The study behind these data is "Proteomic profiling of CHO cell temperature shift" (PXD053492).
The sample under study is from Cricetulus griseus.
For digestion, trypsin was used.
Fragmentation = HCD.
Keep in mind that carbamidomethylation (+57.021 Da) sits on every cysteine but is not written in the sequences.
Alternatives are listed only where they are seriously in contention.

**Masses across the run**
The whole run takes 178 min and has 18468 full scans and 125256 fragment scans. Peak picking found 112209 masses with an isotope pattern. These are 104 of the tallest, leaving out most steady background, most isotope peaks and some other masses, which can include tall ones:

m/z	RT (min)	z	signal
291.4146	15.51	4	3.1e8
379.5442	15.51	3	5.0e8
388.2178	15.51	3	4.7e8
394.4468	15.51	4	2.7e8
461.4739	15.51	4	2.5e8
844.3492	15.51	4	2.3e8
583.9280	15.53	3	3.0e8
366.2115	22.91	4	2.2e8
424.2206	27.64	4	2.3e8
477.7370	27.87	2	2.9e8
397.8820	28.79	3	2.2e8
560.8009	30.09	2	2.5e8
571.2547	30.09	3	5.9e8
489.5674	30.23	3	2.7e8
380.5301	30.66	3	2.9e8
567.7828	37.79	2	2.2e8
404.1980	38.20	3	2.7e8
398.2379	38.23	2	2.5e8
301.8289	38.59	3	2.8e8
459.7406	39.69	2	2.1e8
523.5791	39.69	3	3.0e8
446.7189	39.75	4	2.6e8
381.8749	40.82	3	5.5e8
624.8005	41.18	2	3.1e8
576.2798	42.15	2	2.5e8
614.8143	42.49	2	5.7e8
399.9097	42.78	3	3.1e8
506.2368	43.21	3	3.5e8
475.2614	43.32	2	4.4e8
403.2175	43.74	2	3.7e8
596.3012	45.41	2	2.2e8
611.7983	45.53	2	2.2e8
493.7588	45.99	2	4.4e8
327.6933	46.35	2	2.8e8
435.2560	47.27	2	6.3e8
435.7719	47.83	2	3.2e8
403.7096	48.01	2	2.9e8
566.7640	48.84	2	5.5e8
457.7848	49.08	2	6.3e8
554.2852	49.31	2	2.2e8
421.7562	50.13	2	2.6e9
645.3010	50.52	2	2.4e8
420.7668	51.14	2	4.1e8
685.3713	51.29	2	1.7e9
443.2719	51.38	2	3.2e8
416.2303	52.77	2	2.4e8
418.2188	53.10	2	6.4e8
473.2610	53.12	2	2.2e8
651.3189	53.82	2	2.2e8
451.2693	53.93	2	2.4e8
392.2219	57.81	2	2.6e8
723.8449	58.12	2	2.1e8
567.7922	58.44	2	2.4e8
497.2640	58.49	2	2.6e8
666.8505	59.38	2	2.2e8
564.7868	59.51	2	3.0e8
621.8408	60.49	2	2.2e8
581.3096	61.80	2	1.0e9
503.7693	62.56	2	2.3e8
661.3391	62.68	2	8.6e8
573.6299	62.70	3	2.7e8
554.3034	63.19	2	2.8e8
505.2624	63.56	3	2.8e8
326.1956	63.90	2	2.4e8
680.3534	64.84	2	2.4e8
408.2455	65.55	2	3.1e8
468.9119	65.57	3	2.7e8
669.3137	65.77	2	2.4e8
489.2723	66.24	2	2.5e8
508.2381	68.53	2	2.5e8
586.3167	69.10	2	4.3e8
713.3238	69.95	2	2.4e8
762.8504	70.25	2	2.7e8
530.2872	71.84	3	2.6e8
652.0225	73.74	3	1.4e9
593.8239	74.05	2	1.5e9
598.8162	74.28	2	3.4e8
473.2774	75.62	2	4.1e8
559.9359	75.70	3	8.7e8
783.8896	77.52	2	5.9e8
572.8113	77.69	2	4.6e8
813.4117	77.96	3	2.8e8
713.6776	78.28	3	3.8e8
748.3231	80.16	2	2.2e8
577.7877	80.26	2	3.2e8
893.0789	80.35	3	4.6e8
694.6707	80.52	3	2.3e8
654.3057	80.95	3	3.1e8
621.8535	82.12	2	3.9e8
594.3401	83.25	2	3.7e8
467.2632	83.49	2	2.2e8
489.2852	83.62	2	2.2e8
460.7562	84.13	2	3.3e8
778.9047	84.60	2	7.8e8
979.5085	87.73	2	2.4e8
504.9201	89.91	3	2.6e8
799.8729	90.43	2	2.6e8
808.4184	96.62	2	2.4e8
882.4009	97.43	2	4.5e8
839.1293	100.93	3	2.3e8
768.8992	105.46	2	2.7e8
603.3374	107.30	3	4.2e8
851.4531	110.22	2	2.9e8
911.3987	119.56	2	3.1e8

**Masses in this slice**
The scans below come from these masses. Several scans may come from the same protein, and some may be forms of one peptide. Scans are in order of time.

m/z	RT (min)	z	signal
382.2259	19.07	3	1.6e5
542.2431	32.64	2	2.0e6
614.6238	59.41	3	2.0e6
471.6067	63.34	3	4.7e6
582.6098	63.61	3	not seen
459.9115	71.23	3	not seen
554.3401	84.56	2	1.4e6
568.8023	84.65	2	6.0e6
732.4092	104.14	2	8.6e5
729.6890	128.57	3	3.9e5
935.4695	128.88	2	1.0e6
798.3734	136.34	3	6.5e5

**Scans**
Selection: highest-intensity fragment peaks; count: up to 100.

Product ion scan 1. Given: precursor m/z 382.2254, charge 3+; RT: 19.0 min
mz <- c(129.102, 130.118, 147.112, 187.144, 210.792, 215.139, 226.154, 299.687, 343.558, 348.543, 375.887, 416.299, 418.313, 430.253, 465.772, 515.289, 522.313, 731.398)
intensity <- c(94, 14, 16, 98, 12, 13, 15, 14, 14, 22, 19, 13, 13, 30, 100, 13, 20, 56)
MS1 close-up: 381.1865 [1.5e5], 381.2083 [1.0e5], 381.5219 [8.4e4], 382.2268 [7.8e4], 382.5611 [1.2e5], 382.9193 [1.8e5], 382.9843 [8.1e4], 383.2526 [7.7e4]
First choice: TLAKDEALKR (0.90)
Source protein: VPS35 endosomal protein-sorting factor-like (A0A8C2MYP2)
Fragment matches: 465.772 y8^2, 187.144 a2, 731.398 y6, 430.253 y7^2, 348.543 y9^3, 522.313 y9^2, 299.687 y5-18^2, 416.299 y3, 215.139 b2

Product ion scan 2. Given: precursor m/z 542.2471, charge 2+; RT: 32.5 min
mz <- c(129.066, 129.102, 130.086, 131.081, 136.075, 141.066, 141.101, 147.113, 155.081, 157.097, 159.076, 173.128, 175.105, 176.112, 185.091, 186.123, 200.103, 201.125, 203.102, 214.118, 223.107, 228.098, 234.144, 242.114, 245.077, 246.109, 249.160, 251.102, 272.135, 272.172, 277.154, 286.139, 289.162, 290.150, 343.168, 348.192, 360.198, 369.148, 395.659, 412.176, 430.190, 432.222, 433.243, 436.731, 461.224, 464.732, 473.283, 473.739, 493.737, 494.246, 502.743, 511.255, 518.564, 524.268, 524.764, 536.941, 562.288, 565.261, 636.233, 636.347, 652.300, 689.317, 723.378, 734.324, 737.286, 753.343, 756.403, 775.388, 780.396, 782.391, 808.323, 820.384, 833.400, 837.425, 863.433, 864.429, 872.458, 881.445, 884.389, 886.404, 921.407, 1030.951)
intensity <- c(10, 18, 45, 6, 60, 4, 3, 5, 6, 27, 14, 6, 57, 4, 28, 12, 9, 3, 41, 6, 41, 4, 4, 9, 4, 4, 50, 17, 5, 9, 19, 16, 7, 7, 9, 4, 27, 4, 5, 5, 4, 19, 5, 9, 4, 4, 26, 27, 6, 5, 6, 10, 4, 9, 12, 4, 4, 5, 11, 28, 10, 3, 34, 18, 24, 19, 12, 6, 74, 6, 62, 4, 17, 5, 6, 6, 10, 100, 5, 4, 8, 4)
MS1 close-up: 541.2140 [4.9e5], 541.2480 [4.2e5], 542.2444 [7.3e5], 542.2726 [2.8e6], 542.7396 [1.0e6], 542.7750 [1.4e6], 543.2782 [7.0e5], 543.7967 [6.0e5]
First choice: AGAMTSAMSEK (0.90)
Source protein: VPS35 endosomal protein-sorting factor-like (A0A8C2MYP2)
Fragment matches: 808.323 b9, 130.086 y1-17, 753.343 y7, 129.102 y1-18, 129.066 b2, 652.300 y6, 200.103 b3, 884.389 y8, 565.261 y5, 147.113 y1
Probable co-eluting peptide: TTTGSYIANR, 2+, precursor 542.27. Ions: 203.102 b2, 289.162 y2, 360.198 y3, 473.283 y4, 636.347 y5, 723.378 y6, 780.396 y7, 881.445 y8

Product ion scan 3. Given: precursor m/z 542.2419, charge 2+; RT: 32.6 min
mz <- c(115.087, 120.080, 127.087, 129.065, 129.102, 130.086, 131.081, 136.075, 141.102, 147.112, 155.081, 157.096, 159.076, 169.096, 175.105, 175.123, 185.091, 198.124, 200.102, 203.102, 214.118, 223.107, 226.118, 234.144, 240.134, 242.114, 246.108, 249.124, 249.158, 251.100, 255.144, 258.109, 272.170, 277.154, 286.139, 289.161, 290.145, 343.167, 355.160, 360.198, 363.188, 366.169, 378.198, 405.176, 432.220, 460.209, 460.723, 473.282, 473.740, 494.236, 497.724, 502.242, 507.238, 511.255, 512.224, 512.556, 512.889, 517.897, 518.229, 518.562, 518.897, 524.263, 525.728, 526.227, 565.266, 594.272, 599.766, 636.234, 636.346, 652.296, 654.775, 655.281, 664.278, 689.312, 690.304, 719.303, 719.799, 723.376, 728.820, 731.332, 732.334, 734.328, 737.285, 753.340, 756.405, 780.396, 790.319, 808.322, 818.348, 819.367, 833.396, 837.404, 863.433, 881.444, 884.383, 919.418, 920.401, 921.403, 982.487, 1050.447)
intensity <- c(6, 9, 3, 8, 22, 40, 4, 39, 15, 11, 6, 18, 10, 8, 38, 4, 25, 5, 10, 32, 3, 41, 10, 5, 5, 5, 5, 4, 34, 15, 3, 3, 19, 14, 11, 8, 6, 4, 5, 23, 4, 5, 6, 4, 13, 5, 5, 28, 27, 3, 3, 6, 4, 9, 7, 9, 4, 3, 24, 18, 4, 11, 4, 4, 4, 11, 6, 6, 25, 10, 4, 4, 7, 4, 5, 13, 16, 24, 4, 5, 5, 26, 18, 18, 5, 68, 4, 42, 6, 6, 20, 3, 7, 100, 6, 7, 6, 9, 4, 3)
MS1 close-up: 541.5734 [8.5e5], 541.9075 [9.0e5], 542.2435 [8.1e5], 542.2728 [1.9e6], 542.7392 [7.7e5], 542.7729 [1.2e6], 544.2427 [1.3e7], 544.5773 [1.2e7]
Same precursor as scan 2 and at about the same time. Shared peaks include that scan's b2, b3, b9, y1, y5, y6, y7 and y8.
First choice: AGAMTSAMSEK (0.90)
Source protein: VPS35 endosomal protein-sorting factor-like (A0A8C2MYP2)
Fragment matches: 808.322 b9, 130.086 y1-17, 129.102 y1-18, 753.340 y7, 147.112 y1, 200.102 b3, 652.296 y6, 129.065 b2, 884.383 y8, 565.266 y5, 790.319 b9-18, 363.188 y3, 494.236 y4, 497.724 y10-18^2
Probable co-eluting peptide: TTTGSYIANR, 2+, precursor 542.27. Ions: 203.102 b2, 289.161 y2, 360.198 y3, 473.282 y4, 636.346 y5, 723.376 y6, 780.396 y7, 881.444 y8, 982.487 y9

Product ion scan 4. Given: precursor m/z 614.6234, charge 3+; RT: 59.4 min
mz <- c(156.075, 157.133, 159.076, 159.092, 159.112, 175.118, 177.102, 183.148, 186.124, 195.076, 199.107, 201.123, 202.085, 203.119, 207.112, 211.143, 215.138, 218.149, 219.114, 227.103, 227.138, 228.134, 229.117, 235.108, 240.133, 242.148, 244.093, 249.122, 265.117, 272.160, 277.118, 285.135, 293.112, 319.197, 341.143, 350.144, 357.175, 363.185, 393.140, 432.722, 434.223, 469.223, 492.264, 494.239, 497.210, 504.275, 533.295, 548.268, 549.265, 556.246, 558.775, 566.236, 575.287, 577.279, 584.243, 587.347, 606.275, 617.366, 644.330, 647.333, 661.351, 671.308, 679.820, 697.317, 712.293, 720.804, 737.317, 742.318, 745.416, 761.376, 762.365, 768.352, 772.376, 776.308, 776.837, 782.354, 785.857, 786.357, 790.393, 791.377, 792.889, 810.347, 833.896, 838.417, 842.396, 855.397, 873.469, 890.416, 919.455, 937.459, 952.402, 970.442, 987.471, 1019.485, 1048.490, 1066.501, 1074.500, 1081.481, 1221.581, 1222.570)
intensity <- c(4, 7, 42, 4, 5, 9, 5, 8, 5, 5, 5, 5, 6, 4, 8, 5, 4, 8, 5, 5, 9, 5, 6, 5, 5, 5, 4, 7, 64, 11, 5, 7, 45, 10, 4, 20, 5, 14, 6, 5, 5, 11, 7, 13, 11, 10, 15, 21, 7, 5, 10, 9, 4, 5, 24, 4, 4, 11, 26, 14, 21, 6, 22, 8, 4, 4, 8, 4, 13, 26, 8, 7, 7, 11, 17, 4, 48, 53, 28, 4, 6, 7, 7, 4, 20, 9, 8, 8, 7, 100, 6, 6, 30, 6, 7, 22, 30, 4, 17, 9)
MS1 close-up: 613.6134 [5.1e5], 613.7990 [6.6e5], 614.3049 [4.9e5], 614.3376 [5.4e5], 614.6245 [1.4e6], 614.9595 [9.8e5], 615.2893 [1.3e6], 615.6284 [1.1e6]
First choice: SALPDHFSPENVNDTAK (0.99)
Source protein: VPS35 endosomal protein-sorting factor-like (A0A8C2MYP2)
Fragment matches: 786.357 y14^2 iso1, 785.857 y14^2, 159.076 b2, 987.471 y9, 1074.500 y10, 761.376 y7, 584.243 int. PDHFS, 679.820 y12^2, 548.268 y5, 842.396 y15^2, 350.144 int. PDH, 647.333 y6, 494.239 y9^2, 497.210 int. PDHF, 272.160 b3, 319.197 y3, 855.397 b8, 890.416 y8, 218.149 y2, 970.442 y9-17, 671.308 y12-17^2, 434.223 y4, 201.123 y2-17, 1081.481 b10, 341.143 int. PEN
Probable co-eluting peptide: YEFEQGLSEK, 2+, precursor 615.29. Ions: 293.112 b2, 363.185 y3, 661.351 y6, 790.393 y7, 937.459 y8, 1066.501 y9

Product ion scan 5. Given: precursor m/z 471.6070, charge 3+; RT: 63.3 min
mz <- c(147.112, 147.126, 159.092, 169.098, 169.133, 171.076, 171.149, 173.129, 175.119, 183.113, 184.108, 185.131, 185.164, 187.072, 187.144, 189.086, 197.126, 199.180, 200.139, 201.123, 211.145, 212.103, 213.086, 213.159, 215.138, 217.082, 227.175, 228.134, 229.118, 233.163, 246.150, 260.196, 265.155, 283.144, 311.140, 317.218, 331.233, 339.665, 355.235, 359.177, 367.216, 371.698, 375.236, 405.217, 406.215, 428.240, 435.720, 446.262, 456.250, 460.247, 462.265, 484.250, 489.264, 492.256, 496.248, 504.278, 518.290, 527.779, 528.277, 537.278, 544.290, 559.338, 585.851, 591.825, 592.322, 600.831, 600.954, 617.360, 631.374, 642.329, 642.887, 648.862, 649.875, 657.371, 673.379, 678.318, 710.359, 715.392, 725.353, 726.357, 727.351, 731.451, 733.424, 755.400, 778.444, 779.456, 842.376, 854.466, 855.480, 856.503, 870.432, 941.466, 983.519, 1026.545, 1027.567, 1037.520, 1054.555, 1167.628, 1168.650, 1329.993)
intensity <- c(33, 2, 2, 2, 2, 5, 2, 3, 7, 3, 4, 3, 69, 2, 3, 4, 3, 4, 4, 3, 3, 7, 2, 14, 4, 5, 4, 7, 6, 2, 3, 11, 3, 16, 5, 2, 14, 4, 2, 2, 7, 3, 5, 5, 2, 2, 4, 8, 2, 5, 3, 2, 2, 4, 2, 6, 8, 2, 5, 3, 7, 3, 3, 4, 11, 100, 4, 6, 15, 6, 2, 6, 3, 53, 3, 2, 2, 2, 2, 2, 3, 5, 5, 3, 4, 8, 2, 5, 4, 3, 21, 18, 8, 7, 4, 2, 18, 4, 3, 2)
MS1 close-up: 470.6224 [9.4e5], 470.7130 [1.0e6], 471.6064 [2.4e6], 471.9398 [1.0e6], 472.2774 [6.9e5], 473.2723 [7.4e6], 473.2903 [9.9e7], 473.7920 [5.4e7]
First choice: VILREENLDALK (0.99)
Source protein: Caspase-8 (Casp8, B2CMK5)
Fragment matches: 600.831 y10^2, 185.164 a2, 657.371 y11^2, 147.112 y1, 331.233 y3, 213.159 b2, 260.196 y2, 592.322 y10-17^2, 446.262 y4, 544.290 y9^2, 228.134 int. NL, 229.118 int. LD, 648.862 y11-17^2, 854.466 b7, 528.277 int. LREE, 591.825 y10-18^2, 199.180 int. IL-28, 227.175 int. IL, 200.139 int. NL-28, 559.338 y5, 673.379 y6, 201.123 int. LD-28, 187.072 int. DA, 233.163 b4-17^2

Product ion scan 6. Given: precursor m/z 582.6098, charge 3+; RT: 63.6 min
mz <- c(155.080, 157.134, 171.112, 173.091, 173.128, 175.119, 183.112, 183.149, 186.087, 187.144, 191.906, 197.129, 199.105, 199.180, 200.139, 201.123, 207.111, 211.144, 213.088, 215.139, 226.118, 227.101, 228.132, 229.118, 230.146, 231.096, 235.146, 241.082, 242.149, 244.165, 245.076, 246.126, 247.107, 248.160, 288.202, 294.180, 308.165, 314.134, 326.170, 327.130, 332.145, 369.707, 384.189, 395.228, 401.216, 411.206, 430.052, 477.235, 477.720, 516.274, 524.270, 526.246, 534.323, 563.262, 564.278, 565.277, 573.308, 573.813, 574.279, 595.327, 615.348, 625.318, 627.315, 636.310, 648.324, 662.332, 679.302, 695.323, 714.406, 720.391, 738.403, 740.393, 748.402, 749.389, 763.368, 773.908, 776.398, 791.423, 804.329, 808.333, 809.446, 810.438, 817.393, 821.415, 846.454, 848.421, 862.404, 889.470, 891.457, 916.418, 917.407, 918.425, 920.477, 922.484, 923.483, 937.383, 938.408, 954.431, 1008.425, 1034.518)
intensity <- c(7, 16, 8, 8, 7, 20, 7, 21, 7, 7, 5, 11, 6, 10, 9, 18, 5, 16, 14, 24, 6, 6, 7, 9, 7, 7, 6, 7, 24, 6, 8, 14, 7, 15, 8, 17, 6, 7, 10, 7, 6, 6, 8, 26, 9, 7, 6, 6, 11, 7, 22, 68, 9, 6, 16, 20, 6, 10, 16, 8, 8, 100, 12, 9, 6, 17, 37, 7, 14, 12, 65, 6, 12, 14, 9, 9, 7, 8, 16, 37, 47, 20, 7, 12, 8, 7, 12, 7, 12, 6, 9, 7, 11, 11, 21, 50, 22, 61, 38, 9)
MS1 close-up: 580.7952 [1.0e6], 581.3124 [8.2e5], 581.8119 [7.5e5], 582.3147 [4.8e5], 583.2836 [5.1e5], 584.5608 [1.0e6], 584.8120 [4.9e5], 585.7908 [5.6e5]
First choice: KGTNYDEEALTETFK (0.99)
Source protein: Caspase-8 (Casp8, B2CMK5)
Fragment matches: 625.318 y5, 738.403 y6, 937.383 b8, 809.446 y7, 1008.425 b9, 679.302 b6, 395.228 y3, 524.270 y4, 294.180 y2, 564.278 b5, 720.391 y6-18, 920.477 y8-18, 401.216 b4, 791.423 y7-18, 384.189 b4-17, 314.134 int. TET-18, 369.707 y6^2, 332.145 int. TET

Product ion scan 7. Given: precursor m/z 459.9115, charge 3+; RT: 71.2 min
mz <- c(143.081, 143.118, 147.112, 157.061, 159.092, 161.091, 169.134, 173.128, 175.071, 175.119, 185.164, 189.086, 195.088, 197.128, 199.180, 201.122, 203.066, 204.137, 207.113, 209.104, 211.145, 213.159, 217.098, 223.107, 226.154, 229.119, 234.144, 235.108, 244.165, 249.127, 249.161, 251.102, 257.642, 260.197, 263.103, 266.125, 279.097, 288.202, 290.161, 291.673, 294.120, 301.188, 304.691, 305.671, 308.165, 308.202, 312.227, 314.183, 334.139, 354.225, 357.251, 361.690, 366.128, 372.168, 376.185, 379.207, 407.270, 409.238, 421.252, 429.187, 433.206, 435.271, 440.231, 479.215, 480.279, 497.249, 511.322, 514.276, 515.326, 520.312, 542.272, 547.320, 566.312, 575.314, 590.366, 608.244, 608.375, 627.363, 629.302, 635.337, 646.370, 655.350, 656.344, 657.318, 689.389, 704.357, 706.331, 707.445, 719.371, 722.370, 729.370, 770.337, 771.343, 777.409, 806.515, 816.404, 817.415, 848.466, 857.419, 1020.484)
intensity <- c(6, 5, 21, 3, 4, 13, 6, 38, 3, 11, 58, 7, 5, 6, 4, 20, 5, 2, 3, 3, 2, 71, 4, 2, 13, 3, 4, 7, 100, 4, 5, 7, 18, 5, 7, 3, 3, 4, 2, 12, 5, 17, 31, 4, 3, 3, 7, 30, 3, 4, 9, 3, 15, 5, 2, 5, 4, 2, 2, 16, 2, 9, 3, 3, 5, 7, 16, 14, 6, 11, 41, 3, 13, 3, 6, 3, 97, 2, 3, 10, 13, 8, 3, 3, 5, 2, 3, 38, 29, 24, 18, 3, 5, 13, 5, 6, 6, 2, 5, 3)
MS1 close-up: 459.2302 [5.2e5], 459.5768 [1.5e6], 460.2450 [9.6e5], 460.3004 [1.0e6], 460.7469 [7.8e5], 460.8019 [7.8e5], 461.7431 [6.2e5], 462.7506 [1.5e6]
First choice: YAHGLISDYIPK isolated at M+1 (0.90)
Source protein: Ribonuclease H2 subunit B (Rnaseh2b, A0A061IKH0)
Fragment matches: 244.165 y2, 542.272 b5, 722.370 y6, 147.112 y1, 429.187 b4, 366.128 int. SDY, 514.276 a5, 226.154 y2-18, 520.312 y4, 635.337 y5, 357.251 y3, 655.350 b6, 235.108 b2, 372.168 b3, 857.419 b8, 379.207 int. AHGL, 217.098 b2-18, 207.113 a2, 479.215 int. ISDY, 1020.484 b9, 361.690 y6^2, 266.125 int. AHG, 704.357 y6-18, 627.363 a6, 421.252 int. HGLI
Probable co-eluting peptide: IVVPPLPGK, 2+, precursor 460.30. Ions: 213.159 b2, 301.188 y3, 312.227 b3, 511.322 y5, 608.375 y6, 707.445 y7, 806.515 y8

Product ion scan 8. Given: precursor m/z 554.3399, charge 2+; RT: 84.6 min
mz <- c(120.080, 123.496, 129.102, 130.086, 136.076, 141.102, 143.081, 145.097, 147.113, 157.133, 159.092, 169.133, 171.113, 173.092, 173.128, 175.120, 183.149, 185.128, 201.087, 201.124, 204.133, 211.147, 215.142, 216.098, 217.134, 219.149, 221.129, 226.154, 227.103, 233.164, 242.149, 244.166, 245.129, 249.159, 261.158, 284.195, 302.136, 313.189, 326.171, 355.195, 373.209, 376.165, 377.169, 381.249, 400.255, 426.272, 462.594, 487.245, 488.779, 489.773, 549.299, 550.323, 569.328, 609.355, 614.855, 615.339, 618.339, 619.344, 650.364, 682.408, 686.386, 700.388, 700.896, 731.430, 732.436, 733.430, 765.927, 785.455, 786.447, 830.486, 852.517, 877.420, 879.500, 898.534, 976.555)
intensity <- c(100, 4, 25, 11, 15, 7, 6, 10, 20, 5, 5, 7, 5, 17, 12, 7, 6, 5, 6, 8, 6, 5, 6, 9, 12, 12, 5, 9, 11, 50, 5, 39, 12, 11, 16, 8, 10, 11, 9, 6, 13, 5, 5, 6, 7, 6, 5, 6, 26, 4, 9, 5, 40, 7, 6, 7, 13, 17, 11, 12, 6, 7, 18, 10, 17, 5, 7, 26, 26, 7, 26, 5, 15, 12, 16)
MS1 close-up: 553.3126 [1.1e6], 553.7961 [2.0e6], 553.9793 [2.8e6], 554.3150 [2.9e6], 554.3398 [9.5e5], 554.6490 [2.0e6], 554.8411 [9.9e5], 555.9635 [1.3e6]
First choice: AAIGLIPEVPK (0.95)
Source protein: VPS35 endosomal protein-sorting factor-like (A0A8C2MYP2)
Fragment matches: 569.328 y5, 244.166 y2, 852.517 y8, 129.102 y1-18, 147.113 y1, 682.408 y6, 130.086 y1-17, 313.189 b4, 226.154 y2-18, 143.081 b2, 426.272 b5

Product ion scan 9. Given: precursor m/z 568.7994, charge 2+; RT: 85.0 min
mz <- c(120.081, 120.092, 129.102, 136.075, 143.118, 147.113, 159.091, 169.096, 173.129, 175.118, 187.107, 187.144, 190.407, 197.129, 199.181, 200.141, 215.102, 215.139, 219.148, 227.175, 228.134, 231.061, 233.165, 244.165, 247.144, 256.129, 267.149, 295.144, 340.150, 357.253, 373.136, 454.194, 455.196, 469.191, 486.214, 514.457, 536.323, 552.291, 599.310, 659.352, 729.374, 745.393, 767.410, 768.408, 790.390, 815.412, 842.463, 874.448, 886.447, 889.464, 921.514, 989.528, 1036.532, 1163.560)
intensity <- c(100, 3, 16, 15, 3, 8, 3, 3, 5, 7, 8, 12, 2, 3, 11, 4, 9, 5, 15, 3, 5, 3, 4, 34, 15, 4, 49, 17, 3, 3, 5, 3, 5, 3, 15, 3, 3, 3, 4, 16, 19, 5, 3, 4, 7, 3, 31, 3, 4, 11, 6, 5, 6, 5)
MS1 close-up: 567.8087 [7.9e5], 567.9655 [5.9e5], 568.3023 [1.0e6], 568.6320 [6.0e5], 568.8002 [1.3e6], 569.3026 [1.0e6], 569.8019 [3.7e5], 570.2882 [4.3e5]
First choice: FFLNEEIPK (0.99)
Source protein: Caspase-8 (Casp8, B2CMK5)
Fragment matches: 120.081 imm. F, 267.149 a2, 244.165 y2, 842.463 y7, 729.374 y6, 295.144 b2, 129.102 y1-18, 147.113 y1, 373.136 int. NEE, 989.528 y8, 228.134 int. LN, 200.141 int. LN-28, 357.253 y3
Probable co-eluting peptide: VFVMPNGMLK, 2+, precursor 568.30. Ions: 247.144 b2, 659.352 y6, 790.390 y7, 889.464 y8, 1036.532 y9

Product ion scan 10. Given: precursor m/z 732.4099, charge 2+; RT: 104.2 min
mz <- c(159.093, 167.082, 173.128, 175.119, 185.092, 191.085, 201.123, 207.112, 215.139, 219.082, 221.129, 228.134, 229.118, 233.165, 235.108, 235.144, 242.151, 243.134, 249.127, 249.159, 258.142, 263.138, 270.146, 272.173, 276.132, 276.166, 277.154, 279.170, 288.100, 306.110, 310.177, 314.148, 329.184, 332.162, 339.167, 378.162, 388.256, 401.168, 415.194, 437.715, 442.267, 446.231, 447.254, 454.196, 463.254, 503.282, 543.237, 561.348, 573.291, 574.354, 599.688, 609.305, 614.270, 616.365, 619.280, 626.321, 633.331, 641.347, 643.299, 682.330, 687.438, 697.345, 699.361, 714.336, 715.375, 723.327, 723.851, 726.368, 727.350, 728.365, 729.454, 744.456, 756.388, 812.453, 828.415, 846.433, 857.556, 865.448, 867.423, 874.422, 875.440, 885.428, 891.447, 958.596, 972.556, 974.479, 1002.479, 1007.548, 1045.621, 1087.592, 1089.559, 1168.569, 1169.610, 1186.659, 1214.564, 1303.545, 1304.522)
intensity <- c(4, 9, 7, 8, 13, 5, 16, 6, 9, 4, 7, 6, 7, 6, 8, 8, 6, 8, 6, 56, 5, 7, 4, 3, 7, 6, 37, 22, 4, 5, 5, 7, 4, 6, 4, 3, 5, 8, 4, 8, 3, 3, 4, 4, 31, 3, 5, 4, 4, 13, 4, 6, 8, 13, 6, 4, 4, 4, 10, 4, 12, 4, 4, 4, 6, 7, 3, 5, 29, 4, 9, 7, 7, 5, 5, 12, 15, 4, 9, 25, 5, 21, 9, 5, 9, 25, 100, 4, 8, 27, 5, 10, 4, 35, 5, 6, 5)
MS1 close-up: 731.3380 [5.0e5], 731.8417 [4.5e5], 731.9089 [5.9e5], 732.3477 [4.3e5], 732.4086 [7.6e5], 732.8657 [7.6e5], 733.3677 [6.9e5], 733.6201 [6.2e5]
First choice: SMSLSTIAILNSVK (0.80)
Source protein: Condensin-2 complex subunit D3 (Ncapd3, A0A9J7FXK2), if the peptide is right
Fragment matches: 857.556 y8, 1045.621 y10, 744.456 y7, 191.085 a2, 958.596 y9, 306.110 b3, 288.100 b3-18, 447.254 y4, 219.082 b2
Probable co-eluting peptide: ERDLELEMGDDYILDLQK, 3+, precursor 732.35. Ions: 388.256 y3, 503.282 y4, 616.365 y5, 643.299 b5, 756.388 b6, 885.428 b7, 1303.545 b11

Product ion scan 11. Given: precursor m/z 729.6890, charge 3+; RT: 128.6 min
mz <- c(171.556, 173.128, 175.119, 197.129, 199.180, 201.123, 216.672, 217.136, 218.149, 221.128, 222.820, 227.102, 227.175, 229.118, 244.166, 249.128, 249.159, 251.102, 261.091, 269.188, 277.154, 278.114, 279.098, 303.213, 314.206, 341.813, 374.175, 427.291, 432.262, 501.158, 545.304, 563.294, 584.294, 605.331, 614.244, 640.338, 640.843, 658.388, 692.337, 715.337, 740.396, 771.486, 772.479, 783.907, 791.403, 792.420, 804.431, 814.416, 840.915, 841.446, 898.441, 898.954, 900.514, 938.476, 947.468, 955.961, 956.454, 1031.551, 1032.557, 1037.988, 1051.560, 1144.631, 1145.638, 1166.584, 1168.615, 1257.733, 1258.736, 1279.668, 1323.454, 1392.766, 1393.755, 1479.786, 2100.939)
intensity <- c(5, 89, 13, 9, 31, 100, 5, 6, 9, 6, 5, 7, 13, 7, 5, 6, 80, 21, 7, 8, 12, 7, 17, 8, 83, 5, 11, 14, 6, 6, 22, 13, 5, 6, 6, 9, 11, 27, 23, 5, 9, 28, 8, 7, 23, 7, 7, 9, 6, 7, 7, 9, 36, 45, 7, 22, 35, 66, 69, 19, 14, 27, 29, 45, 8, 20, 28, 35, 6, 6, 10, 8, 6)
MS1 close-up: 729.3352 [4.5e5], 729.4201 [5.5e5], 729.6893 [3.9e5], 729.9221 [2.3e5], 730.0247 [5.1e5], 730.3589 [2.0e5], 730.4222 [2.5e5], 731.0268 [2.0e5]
First choice: LYDDNSSLLDIFVEMEKR (0.99)
Source protein: Caspase-8 (Casp8, B2CMK5)
Fragment matches: 249.159 a2, 938.476 y7, 1166.584 y9, 956.454 y16^2 iso1, 1279.668 y10, 791.403 y6, 692.337 y5, 955.961 y16^2, 1051.560 y8, 563.294 y4, 175.119 y1, 277.154 b2, 374.175 b3-18, 640.843 y10^2 iso1, 740.396 y12^2, 640.338 y10^2, 303.213 y2, 1479.786 y12, 898.441 y15^2, 783.907 y13^2, 1392.766 y11
Probable co-eluting peptide: TVLIMELINNVAK, 2+, precursor 729.42. Ions: 201.123 b2, 218.149 y2, 314.206 b3, 427.291 b4, 545.304 y5, 658.388 y6, 900.514 y8, 1031.551 y9, 1144.631 y10

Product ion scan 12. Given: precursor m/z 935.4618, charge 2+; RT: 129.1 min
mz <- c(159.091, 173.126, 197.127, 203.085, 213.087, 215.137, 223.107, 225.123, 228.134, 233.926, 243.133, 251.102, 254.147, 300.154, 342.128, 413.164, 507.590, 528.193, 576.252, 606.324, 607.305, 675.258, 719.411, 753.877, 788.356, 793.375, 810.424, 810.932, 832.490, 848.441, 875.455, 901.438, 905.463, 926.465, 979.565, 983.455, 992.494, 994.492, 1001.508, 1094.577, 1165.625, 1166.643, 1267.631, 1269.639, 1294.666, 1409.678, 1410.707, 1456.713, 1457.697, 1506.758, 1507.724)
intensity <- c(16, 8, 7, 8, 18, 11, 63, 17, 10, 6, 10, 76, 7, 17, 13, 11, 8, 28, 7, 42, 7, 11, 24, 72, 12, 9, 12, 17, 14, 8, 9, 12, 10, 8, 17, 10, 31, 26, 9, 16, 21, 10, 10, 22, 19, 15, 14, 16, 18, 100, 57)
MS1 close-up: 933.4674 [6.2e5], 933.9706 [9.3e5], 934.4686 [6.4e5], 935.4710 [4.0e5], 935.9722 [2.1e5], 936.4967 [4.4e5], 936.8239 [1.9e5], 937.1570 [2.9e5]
First choice: SYIPDEADFLLGMATVK (0.99)
Source protein: Caspase-8 (Casp8, B2CMK5)
Fragment matches: 1506.758 y14, 251.102 b2, 753.877 y14^2, 223.107 a2, 606.324 y6, 528.193 int. PDEAD, 719.411 y7, 1165.625 y11, 1294.666 y12, 213.087 int. PD, 979.565 y9, 810.932 y15^2 iso1, 1094.577 y10, 1409.678 y13, 832.490 y8, 342.128 int. PDE, 810.424 y15^2, 413.164 int. PDEA, 675.258 int. PDEADF, 926.465 parent-18^2, 203.085 int. MA

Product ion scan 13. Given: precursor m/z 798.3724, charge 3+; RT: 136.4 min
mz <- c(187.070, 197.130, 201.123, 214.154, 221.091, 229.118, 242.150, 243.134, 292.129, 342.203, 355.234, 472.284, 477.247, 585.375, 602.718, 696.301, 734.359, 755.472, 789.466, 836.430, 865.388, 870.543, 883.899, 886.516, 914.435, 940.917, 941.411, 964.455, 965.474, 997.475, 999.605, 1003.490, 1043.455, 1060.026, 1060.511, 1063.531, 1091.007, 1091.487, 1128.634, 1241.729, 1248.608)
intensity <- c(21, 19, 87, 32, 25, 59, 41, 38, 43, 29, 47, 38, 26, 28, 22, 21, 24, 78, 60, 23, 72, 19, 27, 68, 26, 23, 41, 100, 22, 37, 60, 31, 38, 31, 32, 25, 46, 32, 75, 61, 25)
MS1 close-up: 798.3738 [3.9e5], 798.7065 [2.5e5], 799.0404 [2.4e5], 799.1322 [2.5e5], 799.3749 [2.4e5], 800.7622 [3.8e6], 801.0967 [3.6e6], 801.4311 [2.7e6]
First choice: DLLEEDDMALANVVMQEAQMK (0.90)
Source protein: Condensin-2 complex subunit D3 (Ncapd3, A0A9J7FXK2)
Fragment matches: 964.455 y8, 201.123 a2, 865.388 y7, 229.118 b2, 342.203 b3, 477.247 y4, 1248.608 y11, 1063.531 y9, 734.359 y6

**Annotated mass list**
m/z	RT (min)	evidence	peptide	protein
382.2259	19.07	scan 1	TLAKDEALKR	VPS35 endosomal protein-sorting factor-like (A0A8C2MYP2)
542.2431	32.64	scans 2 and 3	AGAMTSAMSEK	VPS35 endosomal protein-sorting factor-like (A0A8C2MYP2)
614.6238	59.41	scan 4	SALPDHFSPENVNDTAK	VPS35 endosomal protein-sorting factor-like (A0A8C2MYP2)
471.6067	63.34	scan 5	VILREENLDALK	Casp8
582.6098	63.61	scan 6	KGTNYDEEALTETFK	Casp8
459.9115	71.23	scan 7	YAHGLISDYIPK isolated at M+1	Rnaseh2b
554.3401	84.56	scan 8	AAIGLIPEVPK	VPS35 endosomal protein-sorting factor-like (A0A8C2MYP2)
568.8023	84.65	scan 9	FFLNEEIPK	Casp8
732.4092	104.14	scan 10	SMSLSTIAILNSVK (uncertain)	Ncapd3, if the peptide is right
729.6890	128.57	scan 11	LYDDNSSLLDIFVEMEKR	Casp8
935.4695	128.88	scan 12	SYIPDEADFLLGMATVK	Casp8
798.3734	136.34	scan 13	DLLEEDDMALANVVMQEAQMK	Ncapd3

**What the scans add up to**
- Scans 1, 2, 3, 4 and 8: 4 peptides of VPS35 endosomal protein-sorting factor-like (A0A8C2MYP2). These scans cover residues 190-200, 301-317, 790-800 and 920-929 of its 1015 residues.
- Scans 5, 6, 9, 11 and 12: 5 peptides of Caspase-8 (Casp8, B2CMK5). These scans cover residues 122-130, 133-162, 264-278 and 393-409 of its 481 residues.